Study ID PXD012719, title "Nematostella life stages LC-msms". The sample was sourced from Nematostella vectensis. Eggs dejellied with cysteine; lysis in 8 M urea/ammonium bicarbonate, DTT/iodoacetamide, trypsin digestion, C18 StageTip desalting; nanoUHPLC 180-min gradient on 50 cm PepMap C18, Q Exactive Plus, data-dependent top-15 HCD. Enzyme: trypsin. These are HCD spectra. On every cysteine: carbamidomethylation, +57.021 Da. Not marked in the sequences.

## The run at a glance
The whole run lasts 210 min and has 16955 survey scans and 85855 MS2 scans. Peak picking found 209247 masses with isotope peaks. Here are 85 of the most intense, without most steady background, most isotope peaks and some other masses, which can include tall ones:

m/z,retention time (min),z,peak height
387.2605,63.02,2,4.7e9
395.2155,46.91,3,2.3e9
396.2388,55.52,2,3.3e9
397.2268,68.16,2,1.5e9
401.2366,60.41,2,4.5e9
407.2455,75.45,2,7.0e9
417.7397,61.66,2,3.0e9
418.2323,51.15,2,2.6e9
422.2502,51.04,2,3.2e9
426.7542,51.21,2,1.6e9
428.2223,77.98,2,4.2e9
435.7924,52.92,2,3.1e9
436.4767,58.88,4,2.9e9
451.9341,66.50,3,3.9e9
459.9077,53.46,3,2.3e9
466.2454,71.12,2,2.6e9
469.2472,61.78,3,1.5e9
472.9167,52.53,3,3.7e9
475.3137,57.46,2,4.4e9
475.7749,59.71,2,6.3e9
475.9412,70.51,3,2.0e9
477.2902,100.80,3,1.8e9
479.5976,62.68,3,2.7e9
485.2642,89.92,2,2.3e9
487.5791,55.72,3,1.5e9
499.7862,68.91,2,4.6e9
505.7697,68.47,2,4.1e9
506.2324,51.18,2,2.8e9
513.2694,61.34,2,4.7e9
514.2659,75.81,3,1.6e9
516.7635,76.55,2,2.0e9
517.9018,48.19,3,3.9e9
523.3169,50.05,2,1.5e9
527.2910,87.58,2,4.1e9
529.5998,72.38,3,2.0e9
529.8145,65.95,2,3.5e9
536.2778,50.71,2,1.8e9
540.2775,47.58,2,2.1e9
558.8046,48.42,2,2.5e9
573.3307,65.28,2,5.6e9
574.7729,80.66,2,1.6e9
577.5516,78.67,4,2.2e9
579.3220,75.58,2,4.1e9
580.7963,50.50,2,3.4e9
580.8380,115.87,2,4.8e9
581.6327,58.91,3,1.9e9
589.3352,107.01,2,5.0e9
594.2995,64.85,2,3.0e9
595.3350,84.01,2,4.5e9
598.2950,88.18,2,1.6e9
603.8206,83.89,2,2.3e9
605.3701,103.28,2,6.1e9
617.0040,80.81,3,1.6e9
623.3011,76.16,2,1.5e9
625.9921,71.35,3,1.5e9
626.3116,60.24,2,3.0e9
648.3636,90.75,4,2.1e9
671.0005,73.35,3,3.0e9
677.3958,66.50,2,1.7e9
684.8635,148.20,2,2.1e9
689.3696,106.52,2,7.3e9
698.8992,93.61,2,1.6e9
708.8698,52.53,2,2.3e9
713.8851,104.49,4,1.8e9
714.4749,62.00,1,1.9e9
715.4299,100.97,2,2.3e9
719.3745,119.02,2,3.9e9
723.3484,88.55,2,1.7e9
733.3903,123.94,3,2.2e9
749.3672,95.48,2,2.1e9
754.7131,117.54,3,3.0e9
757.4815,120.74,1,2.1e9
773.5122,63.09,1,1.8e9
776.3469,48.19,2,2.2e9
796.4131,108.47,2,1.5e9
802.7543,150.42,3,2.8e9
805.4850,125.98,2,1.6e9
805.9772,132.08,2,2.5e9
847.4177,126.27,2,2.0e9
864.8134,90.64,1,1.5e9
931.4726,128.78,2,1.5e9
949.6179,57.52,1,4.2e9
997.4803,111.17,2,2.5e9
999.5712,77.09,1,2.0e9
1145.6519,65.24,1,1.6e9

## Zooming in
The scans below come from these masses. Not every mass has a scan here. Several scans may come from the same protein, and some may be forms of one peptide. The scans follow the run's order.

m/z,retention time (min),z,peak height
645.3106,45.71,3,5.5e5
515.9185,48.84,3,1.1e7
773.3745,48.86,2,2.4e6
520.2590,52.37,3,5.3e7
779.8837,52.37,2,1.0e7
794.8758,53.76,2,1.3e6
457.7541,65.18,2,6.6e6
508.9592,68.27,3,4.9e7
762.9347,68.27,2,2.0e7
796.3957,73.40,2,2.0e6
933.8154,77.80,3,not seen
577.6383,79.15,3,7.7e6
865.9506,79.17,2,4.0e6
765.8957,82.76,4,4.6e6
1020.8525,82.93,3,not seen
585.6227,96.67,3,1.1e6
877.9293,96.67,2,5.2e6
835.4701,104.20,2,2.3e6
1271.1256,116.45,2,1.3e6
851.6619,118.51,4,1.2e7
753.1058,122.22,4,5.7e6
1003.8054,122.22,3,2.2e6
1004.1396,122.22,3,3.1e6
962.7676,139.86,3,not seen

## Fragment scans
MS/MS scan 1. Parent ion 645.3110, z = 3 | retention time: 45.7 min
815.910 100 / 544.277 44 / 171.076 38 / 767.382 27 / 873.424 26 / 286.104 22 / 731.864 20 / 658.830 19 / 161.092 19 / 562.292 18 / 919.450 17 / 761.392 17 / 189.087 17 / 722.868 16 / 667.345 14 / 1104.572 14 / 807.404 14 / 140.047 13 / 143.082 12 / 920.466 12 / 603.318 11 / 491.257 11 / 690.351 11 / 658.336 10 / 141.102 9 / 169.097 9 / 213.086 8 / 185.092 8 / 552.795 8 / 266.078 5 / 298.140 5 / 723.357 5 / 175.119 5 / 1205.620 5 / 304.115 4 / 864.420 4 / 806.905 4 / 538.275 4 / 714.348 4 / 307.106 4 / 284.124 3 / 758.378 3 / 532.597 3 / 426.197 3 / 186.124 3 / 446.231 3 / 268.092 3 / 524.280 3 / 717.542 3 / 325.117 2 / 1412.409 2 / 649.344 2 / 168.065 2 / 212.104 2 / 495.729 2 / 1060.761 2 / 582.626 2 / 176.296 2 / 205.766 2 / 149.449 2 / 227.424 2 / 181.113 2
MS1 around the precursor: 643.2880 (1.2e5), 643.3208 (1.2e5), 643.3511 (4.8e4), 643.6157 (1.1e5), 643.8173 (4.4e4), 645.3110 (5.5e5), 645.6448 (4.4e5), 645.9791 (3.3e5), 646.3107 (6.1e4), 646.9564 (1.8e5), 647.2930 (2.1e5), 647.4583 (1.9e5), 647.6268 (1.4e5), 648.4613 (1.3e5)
Peaks accounted for:
y1 +R: 175.119
y4 +STQ: 491.257
y5 +A: 562.292
y6 +Q: 690.351
y7 +A: 761.392
y9 +GT: 919.450
y10^2 +K: 524.280
y11 +G: 1104.572
y11^2: 552.795
y12 +T: 1205.620
y12^2: 603.318
y13^2 +Q: 667.345
y14^2 +E: 731.864
y15^2 +A: 767.382
y16^2 +P: 815.910
y16^3: 544.277
y17^2 +D: 873.424
b2 +ST: 189.087
b3 +D: 304.115
y13-H2O^2: 658.336
y13-NH3^2: 658.830
y14-NH3^2: 723.357
y15-H2O^2: 758.378
y16-H2O^2: 806.905
y16-NH3^2: 807.404
y17-H2O^2: 864.420
b2-H2O: 171.076
b3-H2O: 286.104
a2: 161.092
internal-PA-CO: 141.102
internal-PA: 169.097
internal-DP-CO: 185.092
internal-GK: 186.124
internal-DP: 213.086
internal-DPA: 284.124
internal-PAE: 298.140
internal-PAEQ: 426.197
Peptide call: STDPAEQTGKGTAQASTQR 99%
Source protein: Eukaryotic translation initiation factor 4 gamma 2 (NEMVEDRAFT_v1g130495, A7ST03)

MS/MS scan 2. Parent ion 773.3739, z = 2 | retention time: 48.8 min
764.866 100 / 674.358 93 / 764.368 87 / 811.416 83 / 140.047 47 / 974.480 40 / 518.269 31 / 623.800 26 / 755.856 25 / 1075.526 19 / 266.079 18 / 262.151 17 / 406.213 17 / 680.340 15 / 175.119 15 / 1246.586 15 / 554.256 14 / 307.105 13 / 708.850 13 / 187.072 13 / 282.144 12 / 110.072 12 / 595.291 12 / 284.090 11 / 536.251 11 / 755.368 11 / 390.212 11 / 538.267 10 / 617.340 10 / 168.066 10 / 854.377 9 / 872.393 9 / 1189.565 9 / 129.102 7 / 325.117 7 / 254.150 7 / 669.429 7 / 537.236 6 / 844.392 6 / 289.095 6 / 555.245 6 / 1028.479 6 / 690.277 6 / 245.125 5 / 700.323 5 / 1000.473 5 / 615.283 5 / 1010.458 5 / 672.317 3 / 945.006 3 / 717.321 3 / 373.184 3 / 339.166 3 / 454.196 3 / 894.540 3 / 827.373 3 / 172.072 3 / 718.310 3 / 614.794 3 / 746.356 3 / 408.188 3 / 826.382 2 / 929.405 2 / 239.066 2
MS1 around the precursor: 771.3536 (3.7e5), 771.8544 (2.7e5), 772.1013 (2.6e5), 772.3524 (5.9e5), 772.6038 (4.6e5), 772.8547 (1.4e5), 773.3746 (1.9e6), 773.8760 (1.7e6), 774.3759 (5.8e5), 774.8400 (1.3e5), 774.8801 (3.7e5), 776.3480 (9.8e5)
Peaks accounted for:
y1 +R: 175.119
y2 +S: 262.151
y3 +Q: 390.212
y4 +Q: 518.269
y5 +V: 617.340
y6 +G: 674.358
y7 +H: 811.416
y7^2: 406.213
y8 +Y: 974.480
y9 +T: 1075.526
y9^2: 538.267
y10 +N: 1189.565
y10^2: 595.291
y11 +G: 1246.586
y11^2: 623.800
y12^2 +L: 680.340
y13^2 +G: 708.850
b2 +EG: 187.072
b8: 872.393
b9 +G: 929.405
b10 +V: 1028.479
y2-NH3: 245.125
y3-NH3: 373.184
y11-H2O^2: 614.794
y11-NH3^2: 615.283
b3-H2O: 282.144
b4-H2O: 339.166
b5-NH3: 454.196
b6-H2O: 554.256
b6-NH3: 555.245
b7-H2O: 717.321
b7-NH3: 718.310
b8-H2O: 854.377
b10-H2O: 1010.458
a8: 844.392
p-H2O^2: 764.368
p-NH3^2: 764.866
internal-GN: 172.072
H immonium: 110.072
Peptide call: EGLGNTYHGVQQSR 99%
Source protein: Uncharacterized protein (NEMVEDRAFT_v1g119021, A7SI28)

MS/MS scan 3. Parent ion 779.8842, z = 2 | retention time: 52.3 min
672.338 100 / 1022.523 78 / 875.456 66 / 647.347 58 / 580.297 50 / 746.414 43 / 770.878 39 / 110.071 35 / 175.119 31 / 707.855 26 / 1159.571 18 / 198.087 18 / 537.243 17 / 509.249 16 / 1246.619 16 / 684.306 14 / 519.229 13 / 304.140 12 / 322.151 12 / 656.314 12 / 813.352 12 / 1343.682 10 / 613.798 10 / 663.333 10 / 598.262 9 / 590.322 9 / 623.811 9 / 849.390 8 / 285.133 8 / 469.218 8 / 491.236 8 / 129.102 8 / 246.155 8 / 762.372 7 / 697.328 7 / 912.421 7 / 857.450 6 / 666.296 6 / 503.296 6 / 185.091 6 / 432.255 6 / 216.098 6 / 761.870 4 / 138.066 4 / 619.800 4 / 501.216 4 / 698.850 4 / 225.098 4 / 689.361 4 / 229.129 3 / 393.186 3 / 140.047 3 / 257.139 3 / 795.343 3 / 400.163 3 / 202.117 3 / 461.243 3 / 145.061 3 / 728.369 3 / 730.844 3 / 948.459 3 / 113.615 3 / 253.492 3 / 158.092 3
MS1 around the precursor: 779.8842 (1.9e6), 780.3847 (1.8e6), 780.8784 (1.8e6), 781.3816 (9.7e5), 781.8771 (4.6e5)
Peaks accounted for:
y1 +R: 175.119
y2 +A: 246.155
y4 +SV: 432.255
y5 +A: 503.296
y6 +S: 590.322
y7 +G: 647.347
y8 +V: 746.414
y9 +E: 875.456
y10 +F: 1022.523
y11 +H: 1159.571
y11^2: 580.297
y12 +S: 1246.619
y12^2: 623.811
y13 +P: 1343.682
y13^2: 672.338
y14^2 +A: 707.855
b2 +GS: 145.061
b3 +A: 216.098
b6 +PSH: 537.243
b7 +F: 684.306
b8 +E: 813.352
b9 +V: 912.421
y1-NH3: 158.092
y2-NH3: 229.129
y9-H2O: 857.450
y13-H2O^2: 663.333
y14-H2O^2: 698.850
b3-H2O: 198.087
b6-H2O: 519.229
b7-H2O: 666.296
b8-H2O: 795.343
a6: 509.249
a7: 656.314
p-H2O^2: 770.878
internal-PS: 185.091
internal-SH: 225.098
internal-HF-CO: 257.139
internal-HF: 285.133
internal-PSH-H2O: 304.140
internal-PSH: 322.151
internal-APSH: 393.186
internal-PSHF: 469.218
internal-PSHFE: 598.262
internal-PSHFEV: 697.328
H immonium: 110.071
Peptide call: GSAPSHFEVGSASVAR 99%
Source protein: 40S ribosomal protein S19 (NEMVEDRAFT_v1g172396, A7SN77)

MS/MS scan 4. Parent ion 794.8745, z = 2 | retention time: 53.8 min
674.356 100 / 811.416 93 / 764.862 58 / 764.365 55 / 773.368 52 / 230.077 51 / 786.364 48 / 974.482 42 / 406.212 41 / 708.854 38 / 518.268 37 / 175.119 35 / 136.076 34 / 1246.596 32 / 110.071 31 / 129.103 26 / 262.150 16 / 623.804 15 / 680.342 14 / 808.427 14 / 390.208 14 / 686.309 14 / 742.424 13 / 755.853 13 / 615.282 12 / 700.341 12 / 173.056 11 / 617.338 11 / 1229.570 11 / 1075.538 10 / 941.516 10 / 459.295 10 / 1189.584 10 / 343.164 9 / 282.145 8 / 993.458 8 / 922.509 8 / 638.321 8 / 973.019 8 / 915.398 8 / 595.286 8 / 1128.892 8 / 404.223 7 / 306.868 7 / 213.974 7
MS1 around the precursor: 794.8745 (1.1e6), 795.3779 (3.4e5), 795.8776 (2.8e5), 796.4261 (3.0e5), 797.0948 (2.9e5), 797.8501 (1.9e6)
Against scan 2, the neutral mass is about 43.00 Da heavier. The peaks in common include scan 2's y8, y9, y10, y10^2, y11, y11^2, y12^2 and y13^2. Moved by the same mass: scan 2's b2 to 230.077, b8 to 915.398.
Peaks accounted for:
y1 +R: 175.119
y2 +S: 262.150
y3 +Q: 390.208
y4 +Q: 518.268
y5 +V: 617.338
y6 +G: 674.356
y7 +H: 811.416
y7^2: 406.212
y8 +Y: 974.482
y9 +T: 1075.538
y10 +N: 1189.584
y10^2: 595.286
y11 +G: 1246.596
y11^2: 623.804
y12^2 +L: 680.342
y13^2 +G: 708.854
b1 +(+43.01)-E: 173.056
b2 +G: 230.077
b3 +L: 343.164
b6 +GNT: 615.282
b8 +YH: 915.398
y11-NH3: 1229.570
y13-NH3^2: 700.341
p-NH3^2: 786.364
H immonium: 110.071
Y immonium: 136.076
Peptide call: (+43.01)-EGLGNTYHGVQQSR 90%
Source protein: Uncharacterized protein (NEMVEDRAFT_v1g119021, A7SI28)

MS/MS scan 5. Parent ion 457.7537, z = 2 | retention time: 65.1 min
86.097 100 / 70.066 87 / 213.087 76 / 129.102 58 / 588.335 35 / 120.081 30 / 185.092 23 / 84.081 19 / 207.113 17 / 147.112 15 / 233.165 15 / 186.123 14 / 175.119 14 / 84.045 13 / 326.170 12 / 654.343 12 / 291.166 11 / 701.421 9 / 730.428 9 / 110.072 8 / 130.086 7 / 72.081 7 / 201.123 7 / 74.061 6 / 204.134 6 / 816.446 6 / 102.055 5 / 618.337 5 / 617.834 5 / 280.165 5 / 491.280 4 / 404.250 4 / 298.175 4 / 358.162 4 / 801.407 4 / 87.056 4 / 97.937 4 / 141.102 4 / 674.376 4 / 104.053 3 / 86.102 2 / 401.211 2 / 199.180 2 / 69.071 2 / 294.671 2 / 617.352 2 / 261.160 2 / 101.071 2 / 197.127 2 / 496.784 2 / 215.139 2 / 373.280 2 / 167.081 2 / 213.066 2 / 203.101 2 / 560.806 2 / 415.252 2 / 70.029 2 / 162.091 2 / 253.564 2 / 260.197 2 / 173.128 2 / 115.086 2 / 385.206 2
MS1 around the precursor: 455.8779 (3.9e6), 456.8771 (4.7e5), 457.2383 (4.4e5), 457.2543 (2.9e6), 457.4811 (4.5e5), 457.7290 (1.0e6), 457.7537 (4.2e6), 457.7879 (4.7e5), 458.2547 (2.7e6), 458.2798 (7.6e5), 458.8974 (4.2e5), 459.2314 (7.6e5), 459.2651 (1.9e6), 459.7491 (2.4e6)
Peaks accounted for:
y1 +K: 147.112
y2 +G: 204.134
y3 +S: 291.166
y4 +L: 404.250
y5 +S: 491.280
y6 +P: 588.335
y6^2: 294.671
y7 +L: 701.421
y8 +D: 816.446
b2 +PD: 213.087
b3 +L: 326.170
y1-H2O: 129.102
y1-NH3: 130.086
y2-H2O: 186.123
a2: 185.092
a3: 298.175
internal-SL-CO: 173.128
internal-SL: 201.123
internal-PSLS: 385.206
P immonium: 70.066
K-NH3 immonium: 84.081
L/I immonium: 86.097
Peptide call: PDLPSLSGK with an M+1 precursor 90%; IFGWVHR 5%
Source protein: Dehydrogenase/reductase SDR family member 1 (NEMVEDRAFT_v1g172704, A7SP30)

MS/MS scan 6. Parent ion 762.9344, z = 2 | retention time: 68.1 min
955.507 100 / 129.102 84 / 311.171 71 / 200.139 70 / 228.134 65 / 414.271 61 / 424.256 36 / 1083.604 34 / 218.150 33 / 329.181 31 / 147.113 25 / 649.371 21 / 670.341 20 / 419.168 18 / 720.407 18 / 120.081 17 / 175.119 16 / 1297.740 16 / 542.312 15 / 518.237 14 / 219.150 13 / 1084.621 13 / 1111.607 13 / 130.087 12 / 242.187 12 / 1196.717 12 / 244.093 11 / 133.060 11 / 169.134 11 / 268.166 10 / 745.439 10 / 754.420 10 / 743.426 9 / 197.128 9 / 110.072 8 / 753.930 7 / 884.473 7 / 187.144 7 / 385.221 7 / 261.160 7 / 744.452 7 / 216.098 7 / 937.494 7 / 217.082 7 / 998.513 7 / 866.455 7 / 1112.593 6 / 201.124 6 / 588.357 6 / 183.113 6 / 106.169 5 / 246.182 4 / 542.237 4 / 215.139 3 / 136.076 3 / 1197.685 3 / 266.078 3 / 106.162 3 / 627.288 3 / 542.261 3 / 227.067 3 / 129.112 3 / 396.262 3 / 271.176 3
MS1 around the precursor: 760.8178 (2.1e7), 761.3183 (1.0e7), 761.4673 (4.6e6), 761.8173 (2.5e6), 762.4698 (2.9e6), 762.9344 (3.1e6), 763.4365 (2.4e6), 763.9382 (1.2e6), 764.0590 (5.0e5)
Peaks accounted for:
y1 +K: 147.113
y2 +A: 218.150
y4 +PV: 414.271
y7 +ESL: 743.426
y9 +PD: 955.507
y10 +K: 1083.604
y12 +TI: 1297.740
y12^2: 649.371
b2 +NI: 228.134
b3 +T: 329.181
b9: 998.513
b10 +L: 1111.607
y1-H2O: 129.102
y1-NH3: 130.087
y2-NH3: 201.124
y4-H2O: 396.262
y9-H2O: 937.494
b3-H2O: 311.171
b4-H2O: 424.256
a2: 200.139
p-H2O^2: 753.930
p-NH3^2: 754.420
internal-PV-CO: 169.134
internal-IT-CO: 187.144
internal-PV: 197.128
internal-IT: 215.139
internal-ES: 217.082
internal-IK: 242.187
internal-PVA: 268.166
Peptide call: NITIKPDESLPVAK 99%
Source protein: Asparagine--tRNA ligase, cytoplasmic (NEMVEDRAFT_v1g184858, A7S2H8)

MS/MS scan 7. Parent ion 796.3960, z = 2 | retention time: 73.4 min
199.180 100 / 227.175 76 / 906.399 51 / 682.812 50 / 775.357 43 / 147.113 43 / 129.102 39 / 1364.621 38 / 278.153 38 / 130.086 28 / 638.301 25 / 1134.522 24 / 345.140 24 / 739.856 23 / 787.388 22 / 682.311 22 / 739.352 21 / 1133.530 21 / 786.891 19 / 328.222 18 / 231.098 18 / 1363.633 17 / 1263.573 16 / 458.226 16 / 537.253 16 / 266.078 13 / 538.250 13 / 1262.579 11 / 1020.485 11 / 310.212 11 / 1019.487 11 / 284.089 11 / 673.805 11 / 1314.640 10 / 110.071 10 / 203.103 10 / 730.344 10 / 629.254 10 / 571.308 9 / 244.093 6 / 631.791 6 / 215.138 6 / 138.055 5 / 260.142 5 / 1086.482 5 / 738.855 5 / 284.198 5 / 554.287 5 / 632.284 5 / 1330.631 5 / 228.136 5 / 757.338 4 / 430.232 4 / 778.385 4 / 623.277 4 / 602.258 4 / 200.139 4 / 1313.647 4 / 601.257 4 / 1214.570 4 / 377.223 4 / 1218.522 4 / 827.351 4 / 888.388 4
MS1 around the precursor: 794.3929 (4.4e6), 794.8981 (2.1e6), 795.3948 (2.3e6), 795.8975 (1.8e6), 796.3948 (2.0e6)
Peaks accounted for:
y1 +K: 147.113
y2 +M: 278.153
y3 +V: 377.223
y4 +C: 537.253
y5 +T: 638.301
y6 +H: 775.357
y7 +M: 906.399
y8 +I: 1019.487
y9 +N: 1133.530
y10 +E: 1262.579
y10^2: 631.791
y11 +T: 1363.633
y11^2: 682.311
y12^2 +L: 738.855
b2 +IL: 227.175
b3 +T: 328.222
b5 +EN: 571.308
y1-H2O: 129.102
y1-NH3: 130.086
y2-H2O: 260.142
y6-H2O: 757.338
y7-H2O: 888.388
y10-NH3^2: 623.277
y11-NH3^2: 673.805
y12-NH3^2: 730.344
b3-H2O: 310.212
b5-NH3: 554.287
a2: 199.180
p-NH3^2: 786.891
internal-NI-CO: 200.139
internal-TE-CO: 203.103
internal-LT: 215.138
internal-NI: 228.136
internal-TE: 231.098
internal-EN: 244.093
internal-TEN: 345.140
internal-LTEN: 458.226
H immonium: 110.071
y11^2 M+1: 682.812
y12^2 M+1: 739.352
y12^2 M+2: 739.856
p-NH3^2 M+1: 787.388
y8 M+1: 1020.485
y10 M+1: 1263.573
Peptide call: ILTENIMHTCVMK with an M+2 precursor 99%
Source protein: Eukaryotic translation initiation factor 4 gamma 2 (NEMVEDRAFT_v1g130495, A7ST03)

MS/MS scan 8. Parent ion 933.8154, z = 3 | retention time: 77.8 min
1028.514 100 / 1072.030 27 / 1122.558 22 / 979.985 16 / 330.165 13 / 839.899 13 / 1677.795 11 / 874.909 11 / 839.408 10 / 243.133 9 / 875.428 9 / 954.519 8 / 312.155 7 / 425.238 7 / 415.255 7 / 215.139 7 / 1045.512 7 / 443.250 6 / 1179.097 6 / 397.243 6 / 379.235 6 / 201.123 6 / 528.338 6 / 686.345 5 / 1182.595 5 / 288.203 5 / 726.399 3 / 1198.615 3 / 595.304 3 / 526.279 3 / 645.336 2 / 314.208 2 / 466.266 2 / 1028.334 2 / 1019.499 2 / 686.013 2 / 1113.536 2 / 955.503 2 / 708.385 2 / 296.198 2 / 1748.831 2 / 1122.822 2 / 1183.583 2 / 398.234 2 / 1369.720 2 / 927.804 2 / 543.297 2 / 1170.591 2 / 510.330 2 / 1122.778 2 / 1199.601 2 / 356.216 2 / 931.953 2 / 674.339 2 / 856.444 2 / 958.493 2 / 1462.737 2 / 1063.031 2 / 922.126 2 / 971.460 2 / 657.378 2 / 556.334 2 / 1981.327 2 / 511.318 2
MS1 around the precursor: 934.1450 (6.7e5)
Peaks accounted for:
y2 +LR: 288.203
y8: 958.493
y10 +HS: 1182.595
y15: 1677.795
y15^2: 839.408
y16 +A: 1748.831
y18^2 +PI: 979.985
y19^2 +P: 1028.514
y20^2 +S: 1072.030
y21^2 +T: 1122.558
y22^2 +L: 1179.097
b2 +LE: 243.133
b3 +S: 330.165
b4 +L: 443.250
b5 +L: 556.334
b6 +T: 657.378
y19-H2O^2: 1019.499
y20-H2O^2: 1063.031
y22-NH3^2: 1170.591
b3-H2O: 312.155
b4-H2O: 425.238
b7-H2O: 726.399
b23-NH3^2: 1183.583
a2: 215.139
a4: 415.255
a5: 528.338
p-H2O^3: 927.804
internal-SL: 201.123
internal-SLL-H2O: 296.198
internal-SLL: 314.208
internal-PPIA: 379.235
internal-PIAPS: 466.266
Peptide call: LESLLTSPPIAPSSSHHSANVQEELR 99%
Source protein: Eukaryotic translation initiation factor 4 gamma 2 (NEMVEDRAFT_v1g130495, A7ST03)

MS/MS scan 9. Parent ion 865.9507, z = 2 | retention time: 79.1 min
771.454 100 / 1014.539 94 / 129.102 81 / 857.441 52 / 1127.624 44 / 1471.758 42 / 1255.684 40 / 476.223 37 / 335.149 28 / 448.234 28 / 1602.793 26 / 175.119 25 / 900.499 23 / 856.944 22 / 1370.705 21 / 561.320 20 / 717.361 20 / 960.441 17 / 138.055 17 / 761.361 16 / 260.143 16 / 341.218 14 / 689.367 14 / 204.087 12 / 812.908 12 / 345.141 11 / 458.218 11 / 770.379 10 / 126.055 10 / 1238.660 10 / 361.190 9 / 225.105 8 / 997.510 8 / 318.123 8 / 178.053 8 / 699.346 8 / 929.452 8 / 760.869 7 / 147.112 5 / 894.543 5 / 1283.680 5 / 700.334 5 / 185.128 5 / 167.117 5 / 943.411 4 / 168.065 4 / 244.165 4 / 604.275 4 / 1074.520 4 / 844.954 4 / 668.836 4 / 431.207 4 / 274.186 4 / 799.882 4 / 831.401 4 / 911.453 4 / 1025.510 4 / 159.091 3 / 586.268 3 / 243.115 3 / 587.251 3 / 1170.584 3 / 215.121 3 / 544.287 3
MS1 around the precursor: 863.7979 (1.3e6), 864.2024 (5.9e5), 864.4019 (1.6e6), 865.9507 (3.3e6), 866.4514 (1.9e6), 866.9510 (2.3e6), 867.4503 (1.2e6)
Peaks accounted for:
y1 +R: 175.119
y2 +C: 335.149
y3 +L: 448.234
y4 +L: 561.320
y6 +PI: 771.454
y7 +E: 900.499
y8 +N: 1014.539
y9 +I: 1127.624
y10 +Q: 1255.684
y11 +D: 1370.705
y12 +T: 1471.758
y13 +M: 1602.793
b2 +KM: 260.143
b3 +T: 361.190
b4 +D: 476.223
b5 +Q: 604.275
b6 +I: 717.361
b7 +N: 831.401
b8 +E: 960.441
b10 +PI: 1170.584
y2-NH3: 318.123
y3-NH3: 431.207
y4-NH3: 544.287
y8-NH3: 997.510
y10-NH3: 1238.660
b2-NH3: 243.115
b5-H2O: 586.268
b5-NH3: 587.251
b6-H2O: 699.346
b6-NH3: 700.334
b8-NH3: 943.411
b13-NH3^2: 770.379
a6: 689.367
p-H2O^2: 856.944
p-NH3^2: 857.441
internal-TDQ: 345.141
Peptide call: KMTDQINEPILLCR 99%
Source protein: Asparagine--tRNA ligase, cytoplasmic (NEMVEDRAFT_v1g184858, A7S2H8)

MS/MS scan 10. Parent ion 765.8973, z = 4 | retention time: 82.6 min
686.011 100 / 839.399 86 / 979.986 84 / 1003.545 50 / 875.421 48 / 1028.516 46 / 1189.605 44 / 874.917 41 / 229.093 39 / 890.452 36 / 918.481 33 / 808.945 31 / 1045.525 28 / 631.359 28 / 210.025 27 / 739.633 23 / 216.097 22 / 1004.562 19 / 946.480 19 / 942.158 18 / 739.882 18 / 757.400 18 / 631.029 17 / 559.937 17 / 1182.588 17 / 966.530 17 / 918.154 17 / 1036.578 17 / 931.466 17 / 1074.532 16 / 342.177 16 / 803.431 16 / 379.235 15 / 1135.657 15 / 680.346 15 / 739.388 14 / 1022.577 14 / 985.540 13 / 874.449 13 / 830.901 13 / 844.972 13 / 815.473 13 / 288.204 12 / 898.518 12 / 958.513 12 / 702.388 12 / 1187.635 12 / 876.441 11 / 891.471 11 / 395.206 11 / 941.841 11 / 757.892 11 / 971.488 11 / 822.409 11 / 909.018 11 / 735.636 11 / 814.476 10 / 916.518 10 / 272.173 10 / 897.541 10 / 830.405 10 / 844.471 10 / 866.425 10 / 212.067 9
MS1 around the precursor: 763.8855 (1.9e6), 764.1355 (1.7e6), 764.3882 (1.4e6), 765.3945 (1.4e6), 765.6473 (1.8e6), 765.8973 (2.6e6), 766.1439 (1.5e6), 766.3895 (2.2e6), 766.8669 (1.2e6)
Peaks accounted for:
y2 +LR: 288.204
y8: 958.513
y9 +S: 1045.525
y10 +H: 1182.588
y15^2: 839.399
y15^3: 559.937
y16^2 +A: 874.917
y17^2 +I: 931.466
y18^2 +P: 979.986
y19^2 +P: 1028.516
y19^3: 686.011
b6: 702.388
b7 +L: 815.473
b8 +T: 916.518
b9 +S: 1003.545
y15-H2O^2: 830.405
y15-NH3^2: 830.901
y18-NH3^2: 971.488
b8-H2O: 898.518
b9-H2O: 985.540
internal-NVQ: 342.177
internal-PPIA: 379.235
y16^2 M+1: 875.421
Peptide call: MKLESLLTSPPIAPSSSHHSANVQEELR with an M+2 precursor 90%
Source protein: Eukaryotic translation initiation factor 4 gamma 2 (NEMVEDRAFT_v1g130495, A7ST03)

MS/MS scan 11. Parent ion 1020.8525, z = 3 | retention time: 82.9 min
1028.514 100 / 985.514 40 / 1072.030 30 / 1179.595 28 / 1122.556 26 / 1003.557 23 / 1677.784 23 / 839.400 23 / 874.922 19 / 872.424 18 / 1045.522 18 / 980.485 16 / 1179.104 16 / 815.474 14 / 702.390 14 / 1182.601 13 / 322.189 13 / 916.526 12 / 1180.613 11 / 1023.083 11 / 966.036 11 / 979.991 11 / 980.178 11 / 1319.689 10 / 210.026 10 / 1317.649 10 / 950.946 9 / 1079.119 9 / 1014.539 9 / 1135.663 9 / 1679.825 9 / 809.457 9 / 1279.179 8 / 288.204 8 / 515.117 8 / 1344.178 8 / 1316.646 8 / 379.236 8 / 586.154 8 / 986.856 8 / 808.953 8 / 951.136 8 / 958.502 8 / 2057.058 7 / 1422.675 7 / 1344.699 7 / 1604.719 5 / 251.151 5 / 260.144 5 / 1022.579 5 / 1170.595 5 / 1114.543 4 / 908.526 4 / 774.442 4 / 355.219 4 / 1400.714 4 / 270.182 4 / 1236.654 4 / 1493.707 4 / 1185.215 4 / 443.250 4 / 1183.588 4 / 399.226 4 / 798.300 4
Peaks accounted for:
y2 +LR: 288.204
y8: 958.502
y9 +S: 1045.522
y10 +H: 1182.601
y13 +SSH: 1493.707
y15 +PS: 1677.784
y15^2: 839.400
y16^2 +A: 874.922
y18^2 +PI: 979.991
y19^2 +P: 1028.514
y20^2 +S: 1072.030
y21^2 +T: 1122.556
y22^2 +L: 1179.104
y24^2 +SL: 1279.179
b2 +MK: 260.144
b6: 702.390
b7 +L: 815.474
b8 +T: 916.526
b9 +S: 1003.557
y22-NH3^2: 1170.595
b3-H2O: 355.219
b7-H2O^2: 399.226
b11-NH3: 1180.613
b15-H2O^2: 774.442
internal-PPIA: 379.236
internal-LESL: 443.250
y18^2 M+1: 980.485
y22^2 M+1: 1179.595
Peptide call: MKLESLLTSPPIAPSSSHHSANVQEELR with an M+2 precursor 90%
Source protein: Eukaryotic translation initiation factor 4 gamma 2 (NEMVEDRAFT_v1g130495, A7ST03)

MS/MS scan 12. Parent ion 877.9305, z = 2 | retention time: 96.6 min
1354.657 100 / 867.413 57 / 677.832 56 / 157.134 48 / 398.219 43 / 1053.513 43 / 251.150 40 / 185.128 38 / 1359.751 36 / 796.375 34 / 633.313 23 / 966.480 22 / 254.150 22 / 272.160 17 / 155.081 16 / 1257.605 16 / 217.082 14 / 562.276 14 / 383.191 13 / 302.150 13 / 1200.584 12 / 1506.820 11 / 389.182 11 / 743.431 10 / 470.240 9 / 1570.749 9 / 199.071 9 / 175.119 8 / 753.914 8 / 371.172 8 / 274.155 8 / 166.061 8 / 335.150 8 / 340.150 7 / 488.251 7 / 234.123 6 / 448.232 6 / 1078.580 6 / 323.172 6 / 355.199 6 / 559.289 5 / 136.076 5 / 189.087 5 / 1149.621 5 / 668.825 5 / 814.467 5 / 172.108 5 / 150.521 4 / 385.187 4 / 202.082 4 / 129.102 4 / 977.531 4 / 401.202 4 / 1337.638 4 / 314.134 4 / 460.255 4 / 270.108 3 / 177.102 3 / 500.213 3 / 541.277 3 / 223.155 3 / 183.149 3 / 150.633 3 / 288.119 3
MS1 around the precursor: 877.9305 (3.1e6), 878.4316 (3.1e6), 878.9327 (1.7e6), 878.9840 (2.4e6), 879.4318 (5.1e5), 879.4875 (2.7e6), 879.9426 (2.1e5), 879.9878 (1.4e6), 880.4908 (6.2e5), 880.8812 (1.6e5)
Peaks accounted for:
y1 +R: 175.119
y2 +C: 335.150
y3 +L: 448.232
y4 +N: 562.276
y5 +A: 633.313
y6 +Y: 796.375
y7 +A: 867.413
y8 +V: 966.480
y9 +S: 1053.513
y10 +F: 1200.584
y11 +G: 1257.605
y12 +P: 1354.657
y12^2: 677.832
b2 +AI: 185.128
b3 +S: 272.160
b4 +E: 401.202
y12-NH3: 1337.638
y12-H2O^2: 668.825
b3-H2O: 254.150
b4-H2O: 383.191
a2: 157.134
internal-PG: 155.081
internal-SE-CO: 189.087
internal-SE-H2O: 199.071
internal-SE: 217.082
internal-PGF: 302.150
internal-SEP: 314.134
internal-PGFS: 389.182
internal-PGFSV: 488.251
internal-PGFSVA: 559.289
Y immonium: 136.076
Peptide call: AISEPGFSVAYANLCR 99%
Source protein: Eukaryotic translation initiation factor 4 gamma 2 (NEMVEDRAFT_v1g130495, A7ST03)

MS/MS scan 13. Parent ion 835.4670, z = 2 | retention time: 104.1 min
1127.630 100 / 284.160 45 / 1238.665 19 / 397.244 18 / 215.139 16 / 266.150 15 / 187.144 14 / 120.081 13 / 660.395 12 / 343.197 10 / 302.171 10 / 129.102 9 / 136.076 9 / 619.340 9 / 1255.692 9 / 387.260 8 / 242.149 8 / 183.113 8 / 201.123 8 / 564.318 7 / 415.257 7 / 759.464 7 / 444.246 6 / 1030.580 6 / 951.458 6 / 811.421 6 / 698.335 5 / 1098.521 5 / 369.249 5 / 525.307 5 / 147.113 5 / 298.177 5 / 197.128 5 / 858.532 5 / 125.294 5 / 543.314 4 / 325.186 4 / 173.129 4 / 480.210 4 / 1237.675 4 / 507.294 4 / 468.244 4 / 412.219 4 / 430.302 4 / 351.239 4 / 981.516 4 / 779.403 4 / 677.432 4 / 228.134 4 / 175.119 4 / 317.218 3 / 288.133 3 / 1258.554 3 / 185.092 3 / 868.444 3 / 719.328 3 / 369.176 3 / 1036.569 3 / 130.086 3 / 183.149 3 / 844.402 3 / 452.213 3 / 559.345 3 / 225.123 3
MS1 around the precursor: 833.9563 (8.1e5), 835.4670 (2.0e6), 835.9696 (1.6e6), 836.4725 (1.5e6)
Peaks accounted for:
y1 +K: 147.113
y3 +GL: 317.218
y4 +I: 430.302
y5 +E: 559.345
y6 +T: 660.395
y7 +V: 759.464
y8 +V: 858.532
y10 +GD: 1030.580
y11 +P: 1127.630
y11^2: 564.318
y12 +Q: 1255.692
b2 +VT: 201.123
b3 +T: 302.171
b4 +I: 415.257
b5 +Q: 543.314
y1-H2O: 129.102
y1-NH3: 130.086
y12-H2O: 1237.675
y12-NH3: 1238.665
y12-H2O^2: 619.340
b2-H2O: 183.113
b3-H2O: 284.160
b4-H2O: 397.244
b5-H2O: 525.307
a2: 173.129
a4: 387.260
internal-TI-CO: 187.144
internal-TI-H2O: 197.128
internal-TI: 215.139
internal-IQ: 242.149
internal-TIQ-H2O: 325.186
internal-TIQ: 343.197
internal-PGDV: 369.176
internal-TTIQ: 444.246
internal-PGDVV: 468.244
Peptide call: VTTIQPGDVVTEIGLK 90%
Source protein: NADP-dependent 3-hydroxy acid dehydrogenase YdfG (NEMVEDRAFT_v1g53219, A7SXC4)

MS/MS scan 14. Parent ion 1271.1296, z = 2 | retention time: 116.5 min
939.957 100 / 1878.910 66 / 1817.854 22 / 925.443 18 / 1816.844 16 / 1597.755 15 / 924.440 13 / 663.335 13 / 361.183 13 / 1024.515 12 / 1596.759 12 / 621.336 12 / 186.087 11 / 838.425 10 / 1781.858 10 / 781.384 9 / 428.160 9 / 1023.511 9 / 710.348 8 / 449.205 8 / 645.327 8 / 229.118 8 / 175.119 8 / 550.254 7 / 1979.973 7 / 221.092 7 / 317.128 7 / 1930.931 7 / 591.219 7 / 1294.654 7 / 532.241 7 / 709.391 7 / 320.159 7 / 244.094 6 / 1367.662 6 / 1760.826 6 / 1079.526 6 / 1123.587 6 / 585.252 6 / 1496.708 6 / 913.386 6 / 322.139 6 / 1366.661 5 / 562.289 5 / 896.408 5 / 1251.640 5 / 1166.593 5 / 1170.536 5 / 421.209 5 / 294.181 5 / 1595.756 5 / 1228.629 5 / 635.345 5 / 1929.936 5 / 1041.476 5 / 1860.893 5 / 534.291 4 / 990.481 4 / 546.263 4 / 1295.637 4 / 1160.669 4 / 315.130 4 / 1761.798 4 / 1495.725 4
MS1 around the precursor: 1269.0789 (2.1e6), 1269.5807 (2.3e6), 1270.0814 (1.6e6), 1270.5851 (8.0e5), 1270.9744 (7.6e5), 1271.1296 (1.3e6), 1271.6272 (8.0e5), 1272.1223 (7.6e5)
Peaks accounted for:
y2 +FK: 294.181
y7: 709.391
y8 +E: 838.425
y11 +TQV: 1166.593
y12 +Q: 1294.654
y16: 1781.858
y17 +P: 1878.910
y17^2: 939.957
y18 +T: 1979.973
y18^2: 990.481
b2 +GY: 221.092
b3 +V: 320.159
b4 +E: 449.205
b5 +L: 562.289
b6 +T: 663.335
y6-NH3: 635.345
y17-H2O: 1860.893
b6-H2O: 645.327
a4: 421.209
a5: 534.291
internal-VE: 229.118
internal-EGG: 244.094
internal-PPCMV: 585.252
Peptide call: GYVELTPPCMVQTQVEGGSTLFK 90%
Source protein: Asparagine--tRNA ligase, cytoplasmic (NEMVEDRAFT_v1g184858, A7S2H8)

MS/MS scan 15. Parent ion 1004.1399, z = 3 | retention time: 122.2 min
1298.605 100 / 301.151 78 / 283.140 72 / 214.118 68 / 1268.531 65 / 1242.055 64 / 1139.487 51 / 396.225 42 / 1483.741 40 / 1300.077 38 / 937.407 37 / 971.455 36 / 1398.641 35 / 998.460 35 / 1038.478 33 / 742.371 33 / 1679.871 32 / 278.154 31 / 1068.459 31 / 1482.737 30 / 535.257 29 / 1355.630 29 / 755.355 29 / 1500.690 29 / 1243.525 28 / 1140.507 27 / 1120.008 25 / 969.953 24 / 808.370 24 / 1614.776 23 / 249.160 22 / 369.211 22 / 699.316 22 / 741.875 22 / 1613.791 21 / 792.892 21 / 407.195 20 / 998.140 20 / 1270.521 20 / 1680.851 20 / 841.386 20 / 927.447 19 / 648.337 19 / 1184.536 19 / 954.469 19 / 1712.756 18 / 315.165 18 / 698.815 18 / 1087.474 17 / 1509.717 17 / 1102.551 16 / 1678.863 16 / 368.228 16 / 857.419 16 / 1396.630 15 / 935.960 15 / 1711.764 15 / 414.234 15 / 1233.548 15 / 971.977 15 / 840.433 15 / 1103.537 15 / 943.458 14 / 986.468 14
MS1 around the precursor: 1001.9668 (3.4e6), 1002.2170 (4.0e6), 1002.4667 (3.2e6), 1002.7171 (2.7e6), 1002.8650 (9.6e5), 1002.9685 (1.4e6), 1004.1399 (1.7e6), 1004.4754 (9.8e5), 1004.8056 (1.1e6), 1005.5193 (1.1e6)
Peaks accounted for:
y2 +MK: 278.154
y3 +E: 407.195
y4 +Q: 535.257
y5 +I: 648.337
y6 +C: 808.370
y7 +E: 937.407
y8 +M: 1068.459
y9 +A: 1139.487
y10 +E: 1268.531
y11 +K: 1396.630
y11^2: 698.815
y12 +L: 1509.717
y12^2: 755.355
y14 +SD: 1711.764
y16^2 +NI: 969.953
y17^2 +H: 1038.478
y18^2 +Y: 1120.008
y19^2 +E: 1184.536
y20^2 +D: 1242.055
y21^2 +I: 1298.605
y23^2 +SI: 1398.641
b2 +VN: 214.118
b3 +S: 301.151
b4 +I: 414.234
b13: 1500.690
b14 +L: 1613.791
b16^2 +KE: 935.960
y20-NH3^2: 1233.548
b3-H2O: 283.140
b4-H2O: 396.225
b16-NH3^2: 927.447
p-NH3^3: 998.140
internal-NSI: 315.165
y11^2 M+1: 699.316
y14 M+1: 1712.756
Peptide call: VNSIIDEYHNISDLKEAMECIQEMK with an M+1 precursor 99%
Source protein: Eukaryotic translation initiation factor 4 gamma 2 (NEMVEDRAFT_v1g130495, A7ST03)

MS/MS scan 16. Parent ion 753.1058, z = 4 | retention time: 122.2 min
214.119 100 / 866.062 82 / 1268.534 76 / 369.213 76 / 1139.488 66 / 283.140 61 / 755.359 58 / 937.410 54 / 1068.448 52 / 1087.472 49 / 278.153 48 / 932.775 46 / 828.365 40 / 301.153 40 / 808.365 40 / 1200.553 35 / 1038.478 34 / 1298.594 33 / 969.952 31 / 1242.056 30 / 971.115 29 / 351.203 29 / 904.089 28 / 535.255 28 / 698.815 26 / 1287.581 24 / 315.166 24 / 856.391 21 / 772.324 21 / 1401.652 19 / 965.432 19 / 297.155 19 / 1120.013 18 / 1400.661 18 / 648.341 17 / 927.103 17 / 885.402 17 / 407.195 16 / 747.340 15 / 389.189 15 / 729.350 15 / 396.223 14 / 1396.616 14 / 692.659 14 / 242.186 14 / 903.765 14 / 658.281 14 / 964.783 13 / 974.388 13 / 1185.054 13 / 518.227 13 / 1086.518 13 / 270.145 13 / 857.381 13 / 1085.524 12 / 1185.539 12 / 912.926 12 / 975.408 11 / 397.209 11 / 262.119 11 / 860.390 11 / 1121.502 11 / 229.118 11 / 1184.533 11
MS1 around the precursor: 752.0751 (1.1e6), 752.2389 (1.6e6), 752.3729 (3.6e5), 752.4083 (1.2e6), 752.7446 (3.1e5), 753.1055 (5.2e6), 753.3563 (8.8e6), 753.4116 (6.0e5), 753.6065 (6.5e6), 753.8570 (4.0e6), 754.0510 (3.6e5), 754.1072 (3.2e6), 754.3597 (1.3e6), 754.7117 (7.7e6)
Peaks accounted for:
y2 +MK: 278.153
y3 +E: 407.195
y4 +Q: 535.255
y5 +I: 648.341
y6 +C: 808.365
y7 +E: 937.410
y8 +M: 1068.448
y9 +A: 1139.488
y10 +E: 1268.534
y11 +K: 1396.616
y11^2: 698.815
y12^2 +L: 755.359
y14^2 +SD: 856.391
y15^2 +I: 912.926
y16^2 +N: 969.952
y17^2 +H: 1038.478
y17^3: 692.659
y18^2 +Y: 1120.013
y19^2 +E: 1184.533
y20^2 +D: 1242.056
y20^3: 828.365
y21^2 +I: 1298.594
y21^3: 866.062
y22^3 +I: 903.765
y23^3 +S: 932.775
b2 +VN: 214.119
b3 +S: 301.153
b10: 1185.539
y3-H2O: 389.189
y4-NH3: 518.227
b3-H2O: 283.140
b4-H2O: 396.223
b4-NH3: 397.209
internal-ID: 229.118
internal-LK: 242.186
internal-NSI-H2O: 297.155
internal-NSI: 315.166
Peptide call: VNSIIDEYHNISDLKEAMECIQEMK 99%
Source protein: Eukaryotic translation initiation factor 4 gamma 2 (NEMVEDRAFT_v1g130495, A7ST03)

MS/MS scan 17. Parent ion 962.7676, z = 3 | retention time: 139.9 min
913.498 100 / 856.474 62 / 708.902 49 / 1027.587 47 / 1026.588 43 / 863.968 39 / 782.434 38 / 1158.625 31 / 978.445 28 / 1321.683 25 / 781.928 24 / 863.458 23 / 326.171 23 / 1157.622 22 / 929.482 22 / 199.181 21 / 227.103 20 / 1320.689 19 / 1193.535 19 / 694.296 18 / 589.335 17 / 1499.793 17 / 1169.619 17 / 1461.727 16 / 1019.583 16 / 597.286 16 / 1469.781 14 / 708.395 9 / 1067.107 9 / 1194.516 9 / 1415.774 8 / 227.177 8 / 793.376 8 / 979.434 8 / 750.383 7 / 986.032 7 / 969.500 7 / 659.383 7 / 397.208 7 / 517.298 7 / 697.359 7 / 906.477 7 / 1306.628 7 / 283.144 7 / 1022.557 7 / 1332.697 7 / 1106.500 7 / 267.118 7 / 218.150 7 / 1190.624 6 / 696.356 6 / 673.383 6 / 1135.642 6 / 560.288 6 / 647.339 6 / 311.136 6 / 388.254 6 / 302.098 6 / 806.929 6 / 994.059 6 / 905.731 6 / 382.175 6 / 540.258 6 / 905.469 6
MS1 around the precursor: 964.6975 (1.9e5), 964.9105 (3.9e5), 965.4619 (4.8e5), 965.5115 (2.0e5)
Peaks accounted for: none
Peptide call: no confident match

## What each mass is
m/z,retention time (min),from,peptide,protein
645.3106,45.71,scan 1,STDPAEQTGKGTAQASTQR,Eukaryotic translation initiation factor 4 gamma 2 (A7ST03)
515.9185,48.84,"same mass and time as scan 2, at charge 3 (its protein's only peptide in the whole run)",EGLGNTYHGVQQSR,Uncharacterized protein (A7SI28) (rests on one peptide)
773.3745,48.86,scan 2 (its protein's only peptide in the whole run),EGLGNTYHGVQQSR,Uncharacterized protein (A7SI28) (rests on one peptide)
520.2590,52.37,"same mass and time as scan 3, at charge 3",GSAPSHFEVGSASVAR,40S ribosomal protein S19 (A7SN77)
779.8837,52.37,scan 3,GSAPSHFEVGSASVAR,40S ribosomal protein S19 (A7SN77)
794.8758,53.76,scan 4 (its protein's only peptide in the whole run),(+43.01)-EGLGNTYHGVQQSR,Uncharacterized protein (A7SI28) (rests on one peptide)
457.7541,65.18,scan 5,PDLPSLSGK with an M+1 precursor,Dehydrogenase/reductase SDR family member 1 (A7SP30)
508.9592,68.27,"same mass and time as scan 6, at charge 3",NITIKPDESLPVAK,"Asparagine--tRNA ligase, cytoplasmic (A7S2H8)"
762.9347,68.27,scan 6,NITIKPDESLPVAK,"Asparagine--tRNA ligase, cytoplasmic (A7S2H8)"
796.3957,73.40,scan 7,ILTENIMHTCVMK with an M+2 precursor,Eukaryotic translation initiation factor 4 gamma 2 (A7ST03)
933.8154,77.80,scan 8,LESLLTSPPIAPSSSHHSANVQEELR,Eukaryotic translation initiation factor 4 gamma 2 (A7ST03)
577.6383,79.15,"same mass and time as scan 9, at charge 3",KMTDQINEPILLCR,"Asparagine--tRNA ligase, cytoplasmic (A7S2H8)"
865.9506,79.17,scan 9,KMTDQINEPILLCR,"Asparagine--tRNA ligase, cytoplasmic (A7S2H8)"
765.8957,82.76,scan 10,MKLESLLTSPPIAPSSSHHSANVQEELR with an M+2 precursor,Eukaryotic translation initiation factor 4 gamma 2 (A7ST03)
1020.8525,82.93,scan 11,MKLESLLTSPPIAPSSSHHSANVQEELR with an M+2 precursor,Eukaryotic translation initiation factor 4 gamma 2 (A7ST03)
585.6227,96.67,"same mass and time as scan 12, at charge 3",AISEPGFSVAYANLCR,Eukaryotic translation initiation factor 4 gamma 2 (A7ST03)
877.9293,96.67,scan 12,AISEPGFSVAYANLCR,Eukaryotic translation initiation factor 4 gamma 2 (A7ST03)
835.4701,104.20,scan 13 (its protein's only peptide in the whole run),VTTIQPGDVVTEIGLK,NADP-dependent 3-hydroxy acid dehydrogenase YdfG (A7SXC4) (rests on one peptide)
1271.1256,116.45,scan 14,GYVELTPPCMVQTQVEGGSTLFK,"Asparagine--tRNA ligase, cytoplasmic (A7S2H8)"
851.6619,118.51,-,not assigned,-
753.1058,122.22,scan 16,VNSIIDEYHNISDLKEAMECIQEMK,Eukaryotic translation initiation factor 4 gamma 2 (A7ST03)
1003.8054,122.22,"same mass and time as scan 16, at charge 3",VNSIIDEYHNISDLKEAMECIQEMK,Eukaryotic translation initiation factor 4 gamma 2 (A7ST03)
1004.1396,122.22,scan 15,VNSIIDEYHNISDLKEAMECIQEMK with an M+1 precursor,Eukaryotic translation initiation factor 4 gamma 2 (A7ST03)
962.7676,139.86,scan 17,not assigned,-

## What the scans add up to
- Scans 1, 7, 8, 10, 11, 12, 15 and 16: 6 peptides of Eukaryotic translation initiation factor 4 gamma 2 (NEMVEDRAFT_v1g130495, A7ST03). These scans cover residues 47-62, 150-162, 466-490, 640-667 and 787-805 of its 821 residues.
- Scans 6, 9 and 14: 3 peptides of Asparagine--tRNA ligase, cytoplasmic (NEMVEDRAFT_v1g184858, A7S2H8). These scans cover residues 118-131, 282-304 and 442-455 of its 564 residues.